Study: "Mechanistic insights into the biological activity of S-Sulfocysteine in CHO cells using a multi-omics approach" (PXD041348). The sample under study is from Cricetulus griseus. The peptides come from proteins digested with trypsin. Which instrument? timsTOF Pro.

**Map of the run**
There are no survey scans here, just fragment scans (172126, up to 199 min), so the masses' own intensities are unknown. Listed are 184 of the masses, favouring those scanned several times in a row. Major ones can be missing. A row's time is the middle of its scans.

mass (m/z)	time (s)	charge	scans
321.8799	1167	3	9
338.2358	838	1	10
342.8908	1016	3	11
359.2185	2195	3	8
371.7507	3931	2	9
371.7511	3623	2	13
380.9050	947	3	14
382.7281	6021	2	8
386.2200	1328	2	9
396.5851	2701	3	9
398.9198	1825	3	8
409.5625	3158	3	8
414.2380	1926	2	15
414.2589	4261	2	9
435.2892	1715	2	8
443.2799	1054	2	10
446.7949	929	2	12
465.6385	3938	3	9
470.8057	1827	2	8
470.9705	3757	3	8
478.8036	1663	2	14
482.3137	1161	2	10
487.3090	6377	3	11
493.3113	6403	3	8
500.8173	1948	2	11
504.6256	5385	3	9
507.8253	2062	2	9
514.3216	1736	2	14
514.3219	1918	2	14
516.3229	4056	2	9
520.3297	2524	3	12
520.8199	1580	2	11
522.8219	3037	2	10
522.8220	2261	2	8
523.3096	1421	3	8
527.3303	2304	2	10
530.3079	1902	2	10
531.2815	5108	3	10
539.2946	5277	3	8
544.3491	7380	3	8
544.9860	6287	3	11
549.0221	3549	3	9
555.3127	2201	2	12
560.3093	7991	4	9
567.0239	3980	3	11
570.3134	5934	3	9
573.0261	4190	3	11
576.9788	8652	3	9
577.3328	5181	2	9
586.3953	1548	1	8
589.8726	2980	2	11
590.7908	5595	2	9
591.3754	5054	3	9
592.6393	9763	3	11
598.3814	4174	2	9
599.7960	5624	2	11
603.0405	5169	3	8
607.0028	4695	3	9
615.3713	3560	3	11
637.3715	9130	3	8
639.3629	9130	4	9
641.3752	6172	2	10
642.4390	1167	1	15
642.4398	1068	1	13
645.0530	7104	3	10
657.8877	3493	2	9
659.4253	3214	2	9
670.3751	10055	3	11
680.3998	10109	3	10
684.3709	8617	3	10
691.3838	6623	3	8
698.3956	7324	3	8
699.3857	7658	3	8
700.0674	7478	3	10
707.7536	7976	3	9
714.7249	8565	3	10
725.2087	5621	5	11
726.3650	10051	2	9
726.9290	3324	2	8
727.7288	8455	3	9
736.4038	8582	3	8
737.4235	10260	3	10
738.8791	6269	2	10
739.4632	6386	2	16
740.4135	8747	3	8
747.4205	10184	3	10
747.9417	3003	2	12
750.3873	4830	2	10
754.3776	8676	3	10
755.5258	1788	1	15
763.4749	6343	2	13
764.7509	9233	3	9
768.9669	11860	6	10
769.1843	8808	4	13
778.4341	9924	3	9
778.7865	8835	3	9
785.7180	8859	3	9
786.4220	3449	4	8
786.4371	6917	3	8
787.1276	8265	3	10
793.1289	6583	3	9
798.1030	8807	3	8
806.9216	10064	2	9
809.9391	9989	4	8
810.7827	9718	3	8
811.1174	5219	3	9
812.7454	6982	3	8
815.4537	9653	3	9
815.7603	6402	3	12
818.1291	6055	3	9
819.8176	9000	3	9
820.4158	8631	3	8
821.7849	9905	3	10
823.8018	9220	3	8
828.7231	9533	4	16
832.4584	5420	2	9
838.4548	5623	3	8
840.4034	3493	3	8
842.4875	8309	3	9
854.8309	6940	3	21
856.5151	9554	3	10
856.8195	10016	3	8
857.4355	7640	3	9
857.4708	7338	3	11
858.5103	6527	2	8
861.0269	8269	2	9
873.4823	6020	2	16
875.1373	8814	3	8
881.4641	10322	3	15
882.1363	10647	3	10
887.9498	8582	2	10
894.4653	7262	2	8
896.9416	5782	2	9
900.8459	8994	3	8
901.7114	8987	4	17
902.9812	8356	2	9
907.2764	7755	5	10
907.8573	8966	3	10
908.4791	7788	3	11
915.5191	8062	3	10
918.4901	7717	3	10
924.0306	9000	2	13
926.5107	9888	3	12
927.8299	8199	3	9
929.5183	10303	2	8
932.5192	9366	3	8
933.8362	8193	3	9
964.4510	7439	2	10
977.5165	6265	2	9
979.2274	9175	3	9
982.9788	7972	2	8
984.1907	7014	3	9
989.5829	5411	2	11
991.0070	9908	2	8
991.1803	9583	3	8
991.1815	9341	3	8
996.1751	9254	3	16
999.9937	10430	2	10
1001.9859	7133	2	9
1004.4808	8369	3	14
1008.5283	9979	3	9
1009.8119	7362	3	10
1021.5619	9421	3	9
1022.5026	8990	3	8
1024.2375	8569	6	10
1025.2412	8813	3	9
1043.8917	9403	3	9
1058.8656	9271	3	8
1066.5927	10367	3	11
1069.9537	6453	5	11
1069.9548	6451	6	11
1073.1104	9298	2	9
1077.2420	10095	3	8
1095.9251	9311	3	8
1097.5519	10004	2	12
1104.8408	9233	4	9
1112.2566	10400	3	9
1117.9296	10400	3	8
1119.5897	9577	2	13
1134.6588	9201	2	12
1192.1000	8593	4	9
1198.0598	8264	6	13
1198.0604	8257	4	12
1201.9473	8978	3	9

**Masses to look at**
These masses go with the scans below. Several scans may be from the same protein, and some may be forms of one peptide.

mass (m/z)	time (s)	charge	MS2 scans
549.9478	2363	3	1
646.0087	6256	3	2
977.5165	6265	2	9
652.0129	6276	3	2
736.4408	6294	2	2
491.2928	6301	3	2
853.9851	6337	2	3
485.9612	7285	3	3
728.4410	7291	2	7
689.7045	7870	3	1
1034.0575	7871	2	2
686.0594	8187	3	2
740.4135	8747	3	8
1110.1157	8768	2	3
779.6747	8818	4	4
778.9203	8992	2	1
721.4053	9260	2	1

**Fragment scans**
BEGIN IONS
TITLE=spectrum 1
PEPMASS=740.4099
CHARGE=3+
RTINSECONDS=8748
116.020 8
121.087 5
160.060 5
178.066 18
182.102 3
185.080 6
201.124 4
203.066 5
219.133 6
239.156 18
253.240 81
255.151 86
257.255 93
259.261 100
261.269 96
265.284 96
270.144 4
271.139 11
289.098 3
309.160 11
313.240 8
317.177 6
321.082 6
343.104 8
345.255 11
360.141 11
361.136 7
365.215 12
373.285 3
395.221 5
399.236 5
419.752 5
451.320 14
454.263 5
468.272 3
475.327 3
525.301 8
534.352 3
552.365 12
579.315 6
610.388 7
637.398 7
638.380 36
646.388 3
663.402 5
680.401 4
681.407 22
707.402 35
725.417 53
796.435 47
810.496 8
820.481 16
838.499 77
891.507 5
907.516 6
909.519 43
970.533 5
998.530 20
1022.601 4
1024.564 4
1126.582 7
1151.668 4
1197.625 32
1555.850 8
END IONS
First choice: (tmtpro)-YGISLC(cam)QAILDETK(tmtpro) [99%]
From: Annexin (Anxa1, G3I5L3)
Interpreted peaks: {"y1": 451.32, "b1": 468.27, "b2": 525.30, "y2-H2O": 534.35, "y2": 552.37, "a3": 610.39, "b3": 638.38, "y3-H2O": 663.40, "y3": 681.41, "b4-H2O": 707.40, "b4": 725.42, "y4": 796.44, "b5-H2O": 820.48, "b5": 838.50, "y5-H2O": 891.51, "y5": 909.52, "a6": 970.53, "b6": 998.53, "y6": 1022.60, "b7": 1126.58, "b8": 1197.63}

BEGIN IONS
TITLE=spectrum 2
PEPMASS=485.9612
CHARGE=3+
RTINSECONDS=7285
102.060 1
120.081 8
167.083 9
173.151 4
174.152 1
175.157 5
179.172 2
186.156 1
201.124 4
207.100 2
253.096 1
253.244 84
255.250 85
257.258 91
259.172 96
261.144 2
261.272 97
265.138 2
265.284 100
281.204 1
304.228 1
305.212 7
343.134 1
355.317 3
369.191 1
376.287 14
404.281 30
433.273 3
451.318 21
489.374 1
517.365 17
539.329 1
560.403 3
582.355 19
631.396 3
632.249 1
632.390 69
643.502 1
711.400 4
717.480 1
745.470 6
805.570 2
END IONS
First choice: (tmtpro)-VLDLEMK(tmtpro) [99%]
From: Annexin (Anxa1, G3I5L3)
Interpreted peaks: {"tag ion": 305.21, "a1": 376.29, "b1": 404.28, "y1": 451.32, "a2": 489.37, "b2": 517.37, "y2": 582.36, "b3": 632.39, "y3": 711.40, "a4": 717.48, "b4": 745.47}

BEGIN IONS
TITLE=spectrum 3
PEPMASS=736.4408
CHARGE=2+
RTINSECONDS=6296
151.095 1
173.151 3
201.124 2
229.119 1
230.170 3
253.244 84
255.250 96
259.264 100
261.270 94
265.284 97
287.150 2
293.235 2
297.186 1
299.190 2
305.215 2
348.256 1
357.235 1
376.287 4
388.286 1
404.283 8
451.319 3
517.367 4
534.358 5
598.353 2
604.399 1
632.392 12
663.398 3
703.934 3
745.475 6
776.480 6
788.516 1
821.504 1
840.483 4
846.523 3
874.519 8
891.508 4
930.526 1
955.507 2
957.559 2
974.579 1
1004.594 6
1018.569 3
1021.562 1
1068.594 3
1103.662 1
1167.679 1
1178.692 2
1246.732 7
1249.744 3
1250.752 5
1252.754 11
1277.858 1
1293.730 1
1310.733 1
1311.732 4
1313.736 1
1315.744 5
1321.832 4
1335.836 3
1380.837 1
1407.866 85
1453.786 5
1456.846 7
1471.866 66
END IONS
Against scan 2, this peptide measures about 16.01 Da heavier. Recurring here: that scan's b1, b2, b3, b4 and y1. Shifted by that mass: that scan's y2 to 598.35.
First choice: (tmtpro)-VLDLEM(ox)K(tmtpro) [90%]
From: Annexin (Anxa1, G3I5L3)
Interpreted peaks: {"tag ion": 305.22, "a1": 376.29, "b1": 404.28, "y1": 451.32, "b2": 517.37, "y2-CH4SO": 534.36, "y2": 598.35, "a3": 604.40, "b3": 632.39, "y3-CH4SO": 663.40, "b4": 745.48, "y4-CH4SO": 776.48, "y4": 840.48, "a5": 846.52, "b5": 874.52, "y5-CH4SO": 891.51, "y5": 955.51, "b6-CH4SO": 957.56, "y6-CH4SO": 1004.59, "b6": 1021.56, "y6": 1068.59, "p": 1471.87}

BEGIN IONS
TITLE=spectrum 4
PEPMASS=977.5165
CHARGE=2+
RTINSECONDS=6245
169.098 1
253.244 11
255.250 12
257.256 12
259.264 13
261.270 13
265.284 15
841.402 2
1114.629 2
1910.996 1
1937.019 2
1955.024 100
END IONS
First choice: (tmtpro)-C(cam)STSTPAFFAEK(tmtpro) [60%]
From: Annexin (Anxa1, G3I5L3), if the peptide is right
Interpreted peaks: {"b5": 841.40}

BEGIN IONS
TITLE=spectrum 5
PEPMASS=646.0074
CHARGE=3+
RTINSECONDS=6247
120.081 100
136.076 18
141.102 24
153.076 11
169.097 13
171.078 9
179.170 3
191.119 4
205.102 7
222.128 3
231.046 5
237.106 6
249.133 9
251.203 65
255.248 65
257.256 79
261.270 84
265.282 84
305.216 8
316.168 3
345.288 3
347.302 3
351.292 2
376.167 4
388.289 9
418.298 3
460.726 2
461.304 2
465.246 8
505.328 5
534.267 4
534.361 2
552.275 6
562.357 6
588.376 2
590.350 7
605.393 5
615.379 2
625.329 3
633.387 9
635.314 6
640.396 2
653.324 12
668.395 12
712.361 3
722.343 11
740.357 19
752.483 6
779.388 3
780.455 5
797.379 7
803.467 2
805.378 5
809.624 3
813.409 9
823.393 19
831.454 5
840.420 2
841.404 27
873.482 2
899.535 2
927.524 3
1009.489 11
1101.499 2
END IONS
First choice: (tmtpro)-C(cam)STSTPAFFAE(-h2o)K(tmtpro) [90%]
From: Annexin (Anxa1, G3I5L3)
Interpreted peaks: {"immonium F": 120.08, "tag ion": 305.22, "b1": 465.25, "b2-H2O": 534.27, "b2": 552.28, "y2": 562.36, "y3-H2O": 615.38, "a3": 625.33, "y3": 633.39, "b3-H2O": 635.31, "b3": 653.32, "a4": 712.36, "b4-H2O": 722.34, "b4": 740.36, "y4": 780.46, "a5": 813.41, "b5-H2O": 823.39, "b5": 841.40, "y5": 927.52, "b7": 1009.49}

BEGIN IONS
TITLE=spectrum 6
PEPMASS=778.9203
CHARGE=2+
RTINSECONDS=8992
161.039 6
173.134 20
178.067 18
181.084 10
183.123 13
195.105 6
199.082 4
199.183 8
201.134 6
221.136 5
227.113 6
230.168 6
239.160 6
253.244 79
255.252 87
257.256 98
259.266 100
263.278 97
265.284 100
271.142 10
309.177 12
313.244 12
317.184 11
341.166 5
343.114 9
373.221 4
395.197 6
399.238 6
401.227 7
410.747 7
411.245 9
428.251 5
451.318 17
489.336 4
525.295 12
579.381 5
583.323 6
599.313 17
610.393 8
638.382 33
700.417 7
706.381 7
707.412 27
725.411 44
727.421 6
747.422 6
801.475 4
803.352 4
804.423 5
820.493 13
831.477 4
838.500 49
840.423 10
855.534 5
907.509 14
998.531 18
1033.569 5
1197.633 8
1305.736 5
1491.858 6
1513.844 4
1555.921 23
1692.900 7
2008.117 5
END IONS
Against scan 1, this peptide measures about 662.38 Da lighter. Recurring here: that scan's b2, b3, b4, b5, b6 and b8.
First choice: (tmtpro)-YGISLC(cam)QAILD [99%]
From: Annexin (Anxa1, G3I5L3)
Interpreted peaks: {"b2": 525.30, "a3": 610.39, "b3": 638.38, "b4-H2O": 707.41, "b4": 725.41, "b5-H2O": 820.49, "b5": 838.50, "b6": 998.53, "b8": 1197.63}

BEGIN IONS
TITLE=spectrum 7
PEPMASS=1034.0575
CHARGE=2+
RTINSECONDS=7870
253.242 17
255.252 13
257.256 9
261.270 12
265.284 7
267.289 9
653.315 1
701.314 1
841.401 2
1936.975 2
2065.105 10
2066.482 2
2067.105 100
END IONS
First choice: (tmtpro)-C(cam)STSTPAFFAEK(tmtpro)L [60%]
From: Annexin (Anxa1, G3I5L3), if the peptide is right
Interpreted peaks: {"b3": 653.32, "b5": 841.40, "p": 2067.11}

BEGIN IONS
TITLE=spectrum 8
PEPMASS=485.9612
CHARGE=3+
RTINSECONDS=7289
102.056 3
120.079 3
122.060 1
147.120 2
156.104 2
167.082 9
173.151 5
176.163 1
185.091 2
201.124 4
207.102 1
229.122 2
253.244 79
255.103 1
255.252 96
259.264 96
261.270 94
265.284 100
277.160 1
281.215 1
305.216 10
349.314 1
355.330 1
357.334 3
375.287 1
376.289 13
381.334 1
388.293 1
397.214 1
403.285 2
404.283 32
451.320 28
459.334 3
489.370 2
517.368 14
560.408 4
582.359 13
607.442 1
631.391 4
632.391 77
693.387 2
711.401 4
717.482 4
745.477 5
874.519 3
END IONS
The same precursor as scan 2 and at about the same time. Shared peaks include scan 2's b1, b2, b3, b4, y1, y2 and y3.
First choice: (tmtpro)-VLDLEMK(tmtpro) [99%]
From: Annexin (Anxa1, G3I5L3)
Interpreted peaks: {"immonium E": 102.06, "tag ion": 305.22, "a1": 376.29, "b1": 404.28, "y1": 451.32, "a2": 489.37, "b2": 517.37, "y2": 582.36, "b3": 632.39, "y3-H2O": 693.39, "y3": 711.40, "a4": 717.48, "b4": 745.48, "b5": 874.52}

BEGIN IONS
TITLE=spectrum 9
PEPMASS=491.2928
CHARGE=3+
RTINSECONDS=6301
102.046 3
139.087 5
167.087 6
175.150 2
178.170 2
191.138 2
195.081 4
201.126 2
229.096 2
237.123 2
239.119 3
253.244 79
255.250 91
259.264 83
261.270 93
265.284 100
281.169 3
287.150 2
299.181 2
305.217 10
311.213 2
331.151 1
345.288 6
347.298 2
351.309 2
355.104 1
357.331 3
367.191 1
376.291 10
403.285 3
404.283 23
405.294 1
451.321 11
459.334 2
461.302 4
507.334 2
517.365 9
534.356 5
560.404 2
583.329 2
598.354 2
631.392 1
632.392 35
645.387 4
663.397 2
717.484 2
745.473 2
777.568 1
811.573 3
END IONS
The same neutral mass as scan 3, in a different charge state and at about the same time. Recurring here: that scan's b1, b2, b3, b4, y1 and y2.
First choice: (tmtpro)-VLDLEM(ox)K(tmtpro) [90%]
From: Annexin (Anxa1, G3I5L3)
Interpreted peaks: {"a1": 376.29, "b1": 404.28, "y1": 451.32, "b2": 517.37, "y2-CH4SO": 534.36, "y2": 598.35, "b3": 632.39, "y3-CH4SO": 663.40, "a4": 717.48, "b4": 745.47}

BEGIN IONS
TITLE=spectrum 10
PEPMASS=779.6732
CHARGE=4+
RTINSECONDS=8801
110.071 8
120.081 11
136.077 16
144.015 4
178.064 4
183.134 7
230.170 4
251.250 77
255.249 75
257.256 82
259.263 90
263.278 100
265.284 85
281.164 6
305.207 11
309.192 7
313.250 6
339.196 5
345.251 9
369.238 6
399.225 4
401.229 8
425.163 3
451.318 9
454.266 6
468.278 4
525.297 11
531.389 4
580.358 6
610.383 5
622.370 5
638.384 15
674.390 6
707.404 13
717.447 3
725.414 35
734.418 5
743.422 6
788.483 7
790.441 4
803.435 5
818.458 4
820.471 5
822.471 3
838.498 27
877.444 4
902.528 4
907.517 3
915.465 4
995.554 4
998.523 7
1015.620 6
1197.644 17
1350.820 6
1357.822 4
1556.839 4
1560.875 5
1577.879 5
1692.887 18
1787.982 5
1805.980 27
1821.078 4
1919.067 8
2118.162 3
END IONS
Compared with scan 1, this peptide measures about 896.46 Da heavier. Recurring here: scan 1's b1, b2, b3, b4, b5, b6, b8 and y1. Moved by the same mass: that scan's y3 to 1577.88 (y8 here), y4 to 1692.89 (y9 here), y5 to 1805.98 (y10 here), y6 to 1919.07 (y11 here).
First choice: (tmtpro)-YGISLC(cam)QAILDETK(tmtpro)GDYEK(tmtpro) [99%]
From: Annexin (Anxa1, G3I5L3)
Interpreted peaks: {"immonium Y": 136.08, "y1": 451.32, "b1": 468.28, "b2": 525.30, "y2": 580.36, "a3": 610.38, "b3": 638.38, "y6(2+)": 674.39, "b4-H2O": 707.40, "b4": 725.41, "y3": 743.42, "b5": 838.50, "y5": 915.47, "y12(2+)": 995.55, "b6": 998.52, "b8": 1197.64, "y8": 1577.88, "y9": 1692.89, "y10-H2O": 1787.98, "y10": 1805.98, "y11": 1919.07, "y13": 2118.16}

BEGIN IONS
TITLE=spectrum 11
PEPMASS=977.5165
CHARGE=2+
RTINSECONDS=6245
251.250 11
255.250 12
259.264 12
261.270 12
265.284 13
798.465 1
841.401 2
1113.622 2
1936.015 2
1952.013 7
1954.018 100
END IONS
First choice: (tmtpro)-C(cam)STSTPAFFAEK(tmtpro) [60%]
From: Annexin (Anxa1, G3I5L3), if the peptide is right
Interpreted peaks: {"y4": 798.47, "b5": 841.40, "y7": 1113.62, "p": 1954.02}

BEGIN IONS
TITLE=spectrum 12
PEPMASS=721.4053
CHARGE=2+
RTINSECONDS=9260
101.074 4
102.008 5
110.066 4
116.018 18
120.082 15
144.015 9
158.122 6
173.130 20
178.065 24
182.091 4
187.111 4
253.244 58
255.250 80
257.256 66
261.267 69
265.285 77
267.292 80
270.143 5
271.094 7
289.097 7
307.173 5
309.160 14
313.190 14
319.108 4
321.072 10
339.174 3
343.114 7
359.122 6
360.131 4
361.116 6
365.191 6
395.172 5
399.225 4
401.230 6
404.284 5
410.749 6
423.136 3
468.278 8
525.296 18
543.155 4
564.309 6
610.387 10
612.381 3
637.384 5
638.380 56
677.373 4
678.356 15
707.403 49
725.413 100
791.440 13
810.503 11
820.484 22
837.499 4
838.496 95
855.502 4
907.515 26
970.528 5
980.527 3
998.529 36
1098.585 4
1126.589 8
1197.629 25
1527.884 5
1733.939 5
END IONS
Relative to scan 6, the neutral mass is about 115.03 Da lighter. Recurring here: that scan's b2, b3, b4, b5, b6 and b8.
First choice: (tmtpro)-YGISLC(cam)QAIL [99%]
From: Annexin (Anxa1, G3I5L3)
Interpreted peaks: {"int C(cam)QA": 360.13, "b1": 468.28, "b2": 525.30, "a3": 610.39, "b3": 638.38, "b4-H2O": 707.40, "b4": 725.41, "a5": 810.50, "b5-H2O": 820.48, "b5": 838.50, "a6": 970.53, "b6-H2O": 980.53, "b6": 998.53, "a7": 1098.59, "b7": 1126.59, "b8": 1197.63}

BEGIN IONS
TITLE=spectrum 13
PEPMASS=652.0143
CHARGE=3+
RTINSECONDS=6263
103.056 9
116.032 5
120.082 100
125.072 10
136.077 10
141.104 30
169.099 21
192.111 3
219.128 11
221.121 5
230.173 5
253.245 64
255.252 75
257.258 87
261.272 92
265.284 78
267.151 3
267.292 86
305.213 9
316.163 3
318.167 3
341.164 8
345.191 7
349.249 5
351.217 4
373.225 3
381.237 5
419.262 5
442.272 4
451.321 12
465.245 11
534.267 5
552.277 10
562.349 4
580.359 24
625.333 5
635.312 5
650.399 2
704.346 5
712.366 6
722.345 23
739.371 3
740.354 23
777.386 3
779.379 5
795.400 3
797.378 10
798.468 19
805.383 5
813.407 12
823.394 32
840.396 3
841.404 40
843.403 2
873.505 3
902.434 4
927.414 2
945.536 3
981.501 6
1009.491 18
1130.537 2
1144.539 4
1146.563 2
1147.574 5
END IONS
Against scan 5, this peptide measures about 18.02 Da heavier. Shared peaks include that scan's b1, b2, b4, b5 and b7. Moved by the same mass: scan 5's y4 to 798.47, y5 to 945.54.
First choice: (tmtpro)-C(cam)STSTPAFFAEK(tmtpro) [99%]
From: Annexin (Anxa1, G3I5L3)
Interpreted peaks: {"immonium F": 120.08, "tag ion": 305.21, "int PAF": 316.16, "y1": 451.32, "b1": 465.25, "b2-H2O": 534.27, "b2": 552.28, "y2-H2O": 562.35, "y2": 580.36, "a3": 625.33, "b3-H2O": 635.31, "a4": 712.37, "b4-H2O": 722.35, "b4": 740.35, "y4": 798.47, "a5": 813.41, "b5-H2O": 823.39, "b5": 841.40, "y5": 945.54, "a7": 981.50, "b7": 1009.49}

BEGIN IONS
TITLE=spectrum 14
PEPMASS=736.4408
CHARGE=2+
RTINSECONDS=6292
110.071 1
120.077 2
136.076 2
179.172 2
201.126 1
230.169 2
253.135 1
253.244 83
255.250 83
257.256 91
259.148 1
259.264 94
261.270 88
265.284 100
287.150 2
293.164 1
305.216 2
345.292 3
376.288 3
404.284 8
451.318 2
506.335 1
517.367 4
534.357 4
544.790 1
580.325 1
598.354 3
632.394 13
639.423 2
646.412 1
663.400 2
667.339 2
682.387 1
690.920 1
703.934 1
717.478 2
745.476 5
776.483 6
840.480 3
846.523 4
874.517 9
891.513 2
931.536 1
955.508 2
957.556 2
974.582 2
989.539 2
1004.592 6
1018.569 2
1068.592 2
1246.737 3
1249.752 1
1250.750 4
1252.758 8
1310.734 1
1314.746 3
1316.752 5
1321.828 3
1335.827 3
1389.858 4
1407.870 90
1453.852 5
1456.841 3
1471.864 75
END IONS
Same precursor as scan 3 and at about the same time. Shared peaks include that scan's b3, b4, b5, y1, y2, y4, y5 and y6.
First choice: (tmtpro)-VLDLEM(ox)K(tmtpro) [90%]
From: Annexin (Anxa1, G3I5L3)
Interpreted peaks: {"tag ion": 305.22, "a1": 376.29, "b1": 404.28, "y1": 451.32, "b2": 517.37, "y2-CH4SO": 534.36, "y2": 598.35, "b3": 632.39, "y3-CH4SO": 663.40, "a4": 717.48, "b4": 745.48, "y4-CH4SO": 776.48, "y4": 840.48, "a5": 846.52, "b5": 874.52, "y5-CH4SO": 891.51, "y5": 955.51, "b6-CH4SO": 957.56, "y6-CH4SO": 1004.59, "y6": 1068.59, "p": 1471.86}

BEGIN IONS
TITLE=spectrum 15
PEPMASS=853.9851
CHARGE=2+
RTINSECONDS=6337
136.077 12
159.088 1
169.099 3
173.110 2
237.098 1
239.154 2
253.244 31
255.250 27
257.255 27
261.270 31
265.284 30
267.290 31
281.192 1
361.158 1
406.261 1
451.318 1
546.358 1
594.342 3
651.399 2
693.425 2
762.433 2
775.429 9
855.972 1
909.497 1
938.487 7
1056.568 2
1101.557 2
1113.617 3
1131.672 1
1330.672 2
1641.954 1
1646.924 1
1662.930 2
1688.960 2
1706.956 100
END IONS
Against scan 13, this peptide measures about 247.07 Da lighter. The peaks in common include scan 13's y1. Moved by the same mass: that scan's b5 to 594.34 (b3 here), b7 to 762.43 (b5 here).
First choice: (tmtpro)-TSTPAFFAEK(tmtpro) [90%]
From: Annexin (Anxa1, G3I5L3)
Interpreted peaks: {"b1": 406.26, "y1": 451.32, "b3": 594.34, "y3": 651.40, "b5": 762.43, "b6": 909.50, "b7": 1056.57, "y7": 1113.62, "p": 1706.96}

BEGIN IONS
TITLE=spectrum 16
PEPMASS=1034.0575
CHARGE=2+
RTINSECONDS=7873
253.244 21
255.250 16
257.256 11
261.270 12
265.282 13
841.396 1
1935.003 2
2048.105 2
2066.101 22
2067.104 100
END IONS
First choice: (tmtpro)-C(cam)STSTPAFFAEK(tmtpro)L [60%]
From: Annexin (Anxa1, G3I5L3), if the peptide is right
Interpreted peaks: {"b5": 841.40, "p": 2067.10}

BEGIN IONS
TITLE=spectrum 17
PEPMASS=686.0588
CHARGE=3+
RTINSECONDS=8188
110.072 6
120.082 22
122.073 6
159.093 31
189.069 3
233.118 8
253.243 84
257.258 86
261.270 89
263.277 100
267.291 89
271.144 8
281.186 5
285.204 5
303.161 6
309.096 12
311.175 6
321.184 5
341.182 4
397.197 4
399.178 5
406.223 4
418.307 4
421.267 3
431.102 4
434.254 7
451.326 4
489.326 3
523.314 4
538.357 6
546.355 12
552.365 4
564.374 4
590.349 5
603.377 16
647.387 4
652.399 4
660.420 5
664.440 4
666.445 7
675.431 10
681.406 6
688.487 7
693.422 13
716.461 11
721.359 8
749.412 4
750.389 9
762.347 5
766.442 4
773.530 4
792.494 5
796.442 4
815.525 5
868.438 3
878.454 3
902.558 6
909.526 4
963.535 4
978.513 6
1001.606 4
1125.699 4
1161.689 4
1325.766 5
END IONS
Compared with scan 1, this peptide measures about 163.05 Da lighter. The peaks in common include scan 1's y1, y2, y3, y4 and y5. Shifted by that mass: that scan's b5 to 675.43 (b4 here), b7 to 963.54 (b6 here).
First choice: (tmtpro)-GISLC(cam)QAILDETK(tmtpro) [65%]
From: Annexin (Anxa1, G3I5L3), if the peptide is right
Interpreted peaks: {"y1": 451.33, "y2": 552.37, "b4": 675.43, "y3": 681.41, "y4": 796.44, "y5": 909.53, "b6": 963.54}

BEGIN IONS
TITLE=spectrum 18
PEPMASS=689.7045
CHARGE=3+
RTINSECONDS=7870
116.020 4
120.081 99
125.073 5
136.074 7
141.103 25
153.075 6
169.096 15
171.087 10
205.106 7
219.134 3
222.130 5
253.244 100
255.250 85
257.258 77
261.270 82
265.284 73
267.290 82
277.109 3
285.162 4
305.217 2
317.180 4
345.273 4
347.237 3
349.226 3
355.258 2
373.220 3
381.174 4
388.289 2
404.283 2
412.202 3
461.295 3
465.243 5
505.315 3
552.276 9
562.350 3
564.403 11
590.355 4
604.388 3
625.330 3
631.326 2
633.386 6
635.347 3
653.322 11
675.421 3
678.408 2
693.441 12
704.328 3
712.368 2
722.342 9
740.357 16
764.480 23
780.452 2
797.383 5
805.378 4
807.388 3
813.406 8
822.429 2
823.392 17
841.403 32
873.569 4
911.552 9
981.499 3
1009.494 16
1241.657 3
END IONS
Relative to scan 13, this peptide measures about 113.07 Da heavier. Shared peaks include scan 13's b1, b2, b4, b5 and b7. Shifted by that mass: scan 13's y1 to 564.40 (y2 here), y2 to 693.44 (y3 here), y4 to 911.55 (y5 here).
First choice: (tmtpro)-C(cam)STSTPAFFAEK(tmtpro)L [99%]
From: Annexin (Anxa1, G3I5L3)
Interpreted peaks: {"immonium F": 120.08, "b1": 465.24, "b2": 552.28, "y2": 564.40, "a3": 625.33, "int AEK(tmtpro)": 633.39, "b3": 653.32, "y3": 693.44, "b4-H2O": 722.34, "b4": 740.36, "y4": 764.48, "int FAEK(tmtpro)": 780.45, "a5": 813.41, "b5-H2O": 823.39, "b5": 841.40, "y5": 911.55, "a7": 981.50, "b7": 1009.49}

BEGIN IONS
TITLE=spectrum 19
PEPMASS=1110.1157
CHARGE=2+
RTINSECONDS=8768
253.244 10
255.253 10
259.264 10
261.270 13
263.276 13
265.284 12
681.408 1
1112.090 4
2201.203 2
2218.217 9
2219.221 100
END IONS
First choice: (tmtpro)-YGISLC(cam)QAILDETK(tmtpro) [60%]
From: Annexin (Anxa1, G3I5L3), if the peptide is right
Interpreted peaks: {"y3": 681.41, "p": 2219.22}

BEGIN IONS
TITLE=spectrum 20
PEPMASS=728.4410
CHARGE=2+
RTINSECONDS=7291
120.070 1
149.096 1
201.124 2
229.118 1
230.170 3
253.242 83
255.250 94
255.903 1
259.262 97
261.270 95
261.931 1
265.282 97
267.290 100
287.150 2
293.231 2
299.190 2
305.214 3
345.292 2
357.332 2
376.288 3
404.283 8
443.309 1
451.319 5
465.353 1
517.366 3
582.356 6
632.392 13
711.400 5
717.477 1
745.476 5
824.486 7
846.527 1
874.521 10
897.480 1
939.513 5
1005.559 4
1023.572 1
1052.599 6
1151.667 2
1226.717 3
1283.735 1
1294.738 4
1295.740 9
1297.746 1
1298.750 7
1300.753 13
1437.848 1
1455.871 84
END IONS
Same neutral mass as scan 2, at another charge and at about the same time. Shared peaks include that scan's b1, b2, b3, b4, y1, y2 and y3.
First choice: (tmtpro)-VLDLEMK(tmtpro) [90%]
From: Annexin (Anxa1, G3I5L3)
Interpreted peaks: {"tag ion": 305.21, "a1": 376.29, "b1": 404.28, "y1": 451.32, "b2": 517.37, "y2": 582.36, "b3": 632.39, "y3": 711.40, "a4": 717.48, "b4": 745.48, "y4": 824.49, "a5": 846.53, "b5": 874.52, "y5": 939.51, "b6": 1005.56, "y6": 1052.60, "p": 1455.87}

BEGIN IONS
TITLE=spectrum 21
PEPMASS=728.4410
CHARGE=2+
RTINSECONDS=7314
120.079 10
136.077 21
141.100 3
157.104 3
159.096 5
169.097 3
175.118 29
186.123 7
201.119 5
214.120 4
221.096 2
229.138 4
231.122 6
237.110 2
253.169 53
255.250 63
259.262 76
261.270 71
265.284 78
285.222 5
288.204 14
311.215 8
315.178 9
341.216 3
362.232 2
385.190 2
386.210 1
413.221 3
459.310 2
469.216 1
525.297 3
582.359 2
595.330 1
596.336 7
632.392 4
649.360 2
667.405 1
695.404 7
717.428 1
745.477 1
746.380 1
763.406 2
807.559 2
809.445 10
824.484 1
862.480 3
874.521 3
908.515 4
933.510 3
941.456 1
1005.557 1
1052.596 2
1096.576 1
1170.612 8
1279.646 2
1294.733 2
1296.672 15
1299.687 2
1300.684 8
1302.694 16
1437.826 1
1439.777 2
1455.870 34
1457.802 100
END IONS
Same precursor as scan 20 and at about the same time. Recurring here: that scan's b3, b4, b5, b6, y2, y4 and y6.
First choice: (tmtpro)-VLDLEMK(tmtpro) [90%]
From: Annexin (Anxa1, G3I5L3)
Interpreted peaks: {"y2": 582.36, "b3": 632.39, "b4": 745.48, "y4": 824.48, "b5": 874.52, "b6": 1005.56, "y6": 1052.60, "p": 1455.87}
Probable co-eluting peptide: (tmtpro)-GYAVNVFDIR (2+), giving y1 175.12, y2 288.20, b2 525.30, b3 596.34, b4 695.40, y6 763.41, b5 809.45, y7 862.48, b6 908.52, y8 933.51, y9 1096.58, b8 1170.61

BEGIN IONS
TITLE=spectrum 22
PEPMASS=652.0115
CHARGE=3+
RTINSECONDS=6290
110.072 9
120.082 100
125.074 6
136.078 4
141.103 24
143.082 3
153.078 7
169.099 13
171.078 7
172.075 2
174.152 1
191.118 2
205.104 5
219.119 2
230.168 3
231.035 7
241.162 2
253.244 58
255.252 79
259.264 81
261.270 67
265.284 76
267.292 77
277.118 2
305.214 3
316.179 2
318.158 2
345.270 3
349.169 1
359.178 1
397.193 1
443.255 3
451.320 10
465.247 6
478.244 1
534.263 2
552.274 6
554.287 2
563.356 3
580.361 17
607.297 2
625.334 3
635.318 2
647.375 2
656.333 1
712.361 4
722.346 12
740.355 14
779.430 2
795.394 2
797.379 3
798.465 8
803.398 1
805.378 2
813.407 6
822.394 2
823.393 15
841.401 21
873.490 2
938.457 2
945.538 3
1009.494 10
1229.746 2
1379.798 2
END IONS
Same precursor as scan 13 and at about the same time. Shared peaks include scan 13's b2, b4, b5, b7, y1, y2, y4 and y5.
First choice: (tmtpro)-C(cam)STSTPAFFAEK(tmtpro) [99%]
From: Annexin (Anxa1, G3I5L3)
Interpreted peaks: {"immonium F": 120.08, "tag ion": 305.21, "y1": 451.32, "b1": 465.25, "b2-H2O": 534.26, "b2": 552.27, "y2": 580.36, "a3": 625.33, "b3-H2O": 635.32, "a4": 712.36, "b4-H2O": 722.35, "b4": 740.36, "y4": 798.47, "a5": 813.41, "b5-H2O": 823.39, "b5": 841.40, "b6": 938.46, "y5": 945.54, "b7": 1009.49}

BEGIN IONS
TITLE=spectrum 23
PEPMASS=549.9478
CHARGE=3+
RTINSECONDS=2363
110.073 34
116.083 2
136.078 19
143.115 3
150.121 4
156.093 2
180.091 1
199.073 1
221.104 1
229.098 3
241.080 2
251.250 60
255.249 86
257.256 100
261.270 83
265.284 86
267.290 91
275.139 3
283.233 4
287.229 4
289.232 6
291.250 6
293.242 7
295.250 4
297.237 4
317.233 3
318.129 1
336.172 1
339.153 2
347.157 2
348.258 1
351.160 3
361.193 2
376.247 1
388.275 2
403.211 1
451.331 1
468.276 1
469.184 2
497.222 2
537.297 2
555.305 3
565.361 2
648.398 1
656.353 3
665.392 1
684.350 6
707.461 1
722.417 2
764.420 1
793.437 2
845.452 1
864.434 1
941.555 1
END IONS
First choice: (tmtpro)-YSEHDM(ox)NK(tmtpro) [90%]
From: Annexin (Anxa1, G3I5L3)
Interpreted peaks: {"immonium H": 110.07, "immonium Y": 136.08, "b1": 468.28, "b2-H2O": 537.30, "b2": 555.31, "y2": 565.36, "y3-CH4SO": 648.40, "a3": 656.35, "b3": 684.35}

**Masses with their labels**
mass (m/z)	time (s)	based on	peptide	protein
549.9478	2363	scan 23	(tmtpro)-YSEHDM(ox)NK(tmtpro)	Anxa1
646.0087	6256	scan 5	(tmtpro)-C(cam)STSTPAFFAE(-h2o)K(tmtpro)	Anxa1
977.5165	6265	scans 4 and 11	(tmtpro)-C(cam)STSTPAFFAEK(tmtpro) (uncertain)	Anxa1, if the peptide is right
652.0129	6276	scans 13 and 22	(tmtpro)-C(cam)STSTPAFFAEK(tmtpro)	Anxa1
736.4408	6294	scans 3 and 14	(tmtpro)-VLDLEM(ox)K(tmtpro)	Anxa1
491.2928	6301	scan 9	(tmtpro)-VLDLEM(ox)K(tmtpro)	Anxa1
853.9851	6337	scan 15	(tmtpro)-TSTPAFFAEK(tmtpro)	Anxa1
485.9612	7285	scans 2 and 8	(tmtpro)-VLDLEMK(tmtpro)	Anxa1
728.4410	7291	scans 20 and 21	(tmtpro)-VLDLEMK(tmtpro)	Anxa1
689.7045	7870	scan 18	(tmtpro)-C(cam)STSTPAFFAEK(tmtpro)L	Anxa1
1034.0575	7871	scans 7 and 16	(tmtpro)-C(cam)STSTPAFFAEK(tmtpro)L (uncertain)	Anxa1, if the peptide is right
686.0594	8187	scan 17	(tmtpro)-GISLC(cam)QAILDETK(tmtpro) (uncertain)	Anxa1, if the peptide is right
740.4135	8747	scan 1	(tmtpro)-YGISLC(cam)QAILDETK(tmtpro)	Anxa1
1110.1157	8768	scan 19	(tmtpro)-YGISLC(cam)QAILDETK(tmtpro) (uncertain)	Anxa1, if the peptide is right
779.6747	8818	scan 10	(tmtpro)-YGISLC(cam)QAILDETK(tmtpro)GDYEK(tmtpro)	Anxa1
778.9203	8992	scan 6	(tmtpro)-YGISLC(cam)QAILD	Anxa1
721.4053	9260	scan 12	(tmtpro)-YGISLC(cam)QAIL	Anxa1

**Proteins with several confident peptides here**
- Scans 1, 2, 3, 5, 6, 8, 9, 10, 12, 13, 14, 15, 18, 20, 21, 22 and 23: 9 peptides of Annexin (Anxa1, G3I5L3). These scans cover residues 243-257, 270-282 and 319-337 of its 346 residues. Scans 4, 7, 11, 16, 17 and 19 may belong here too.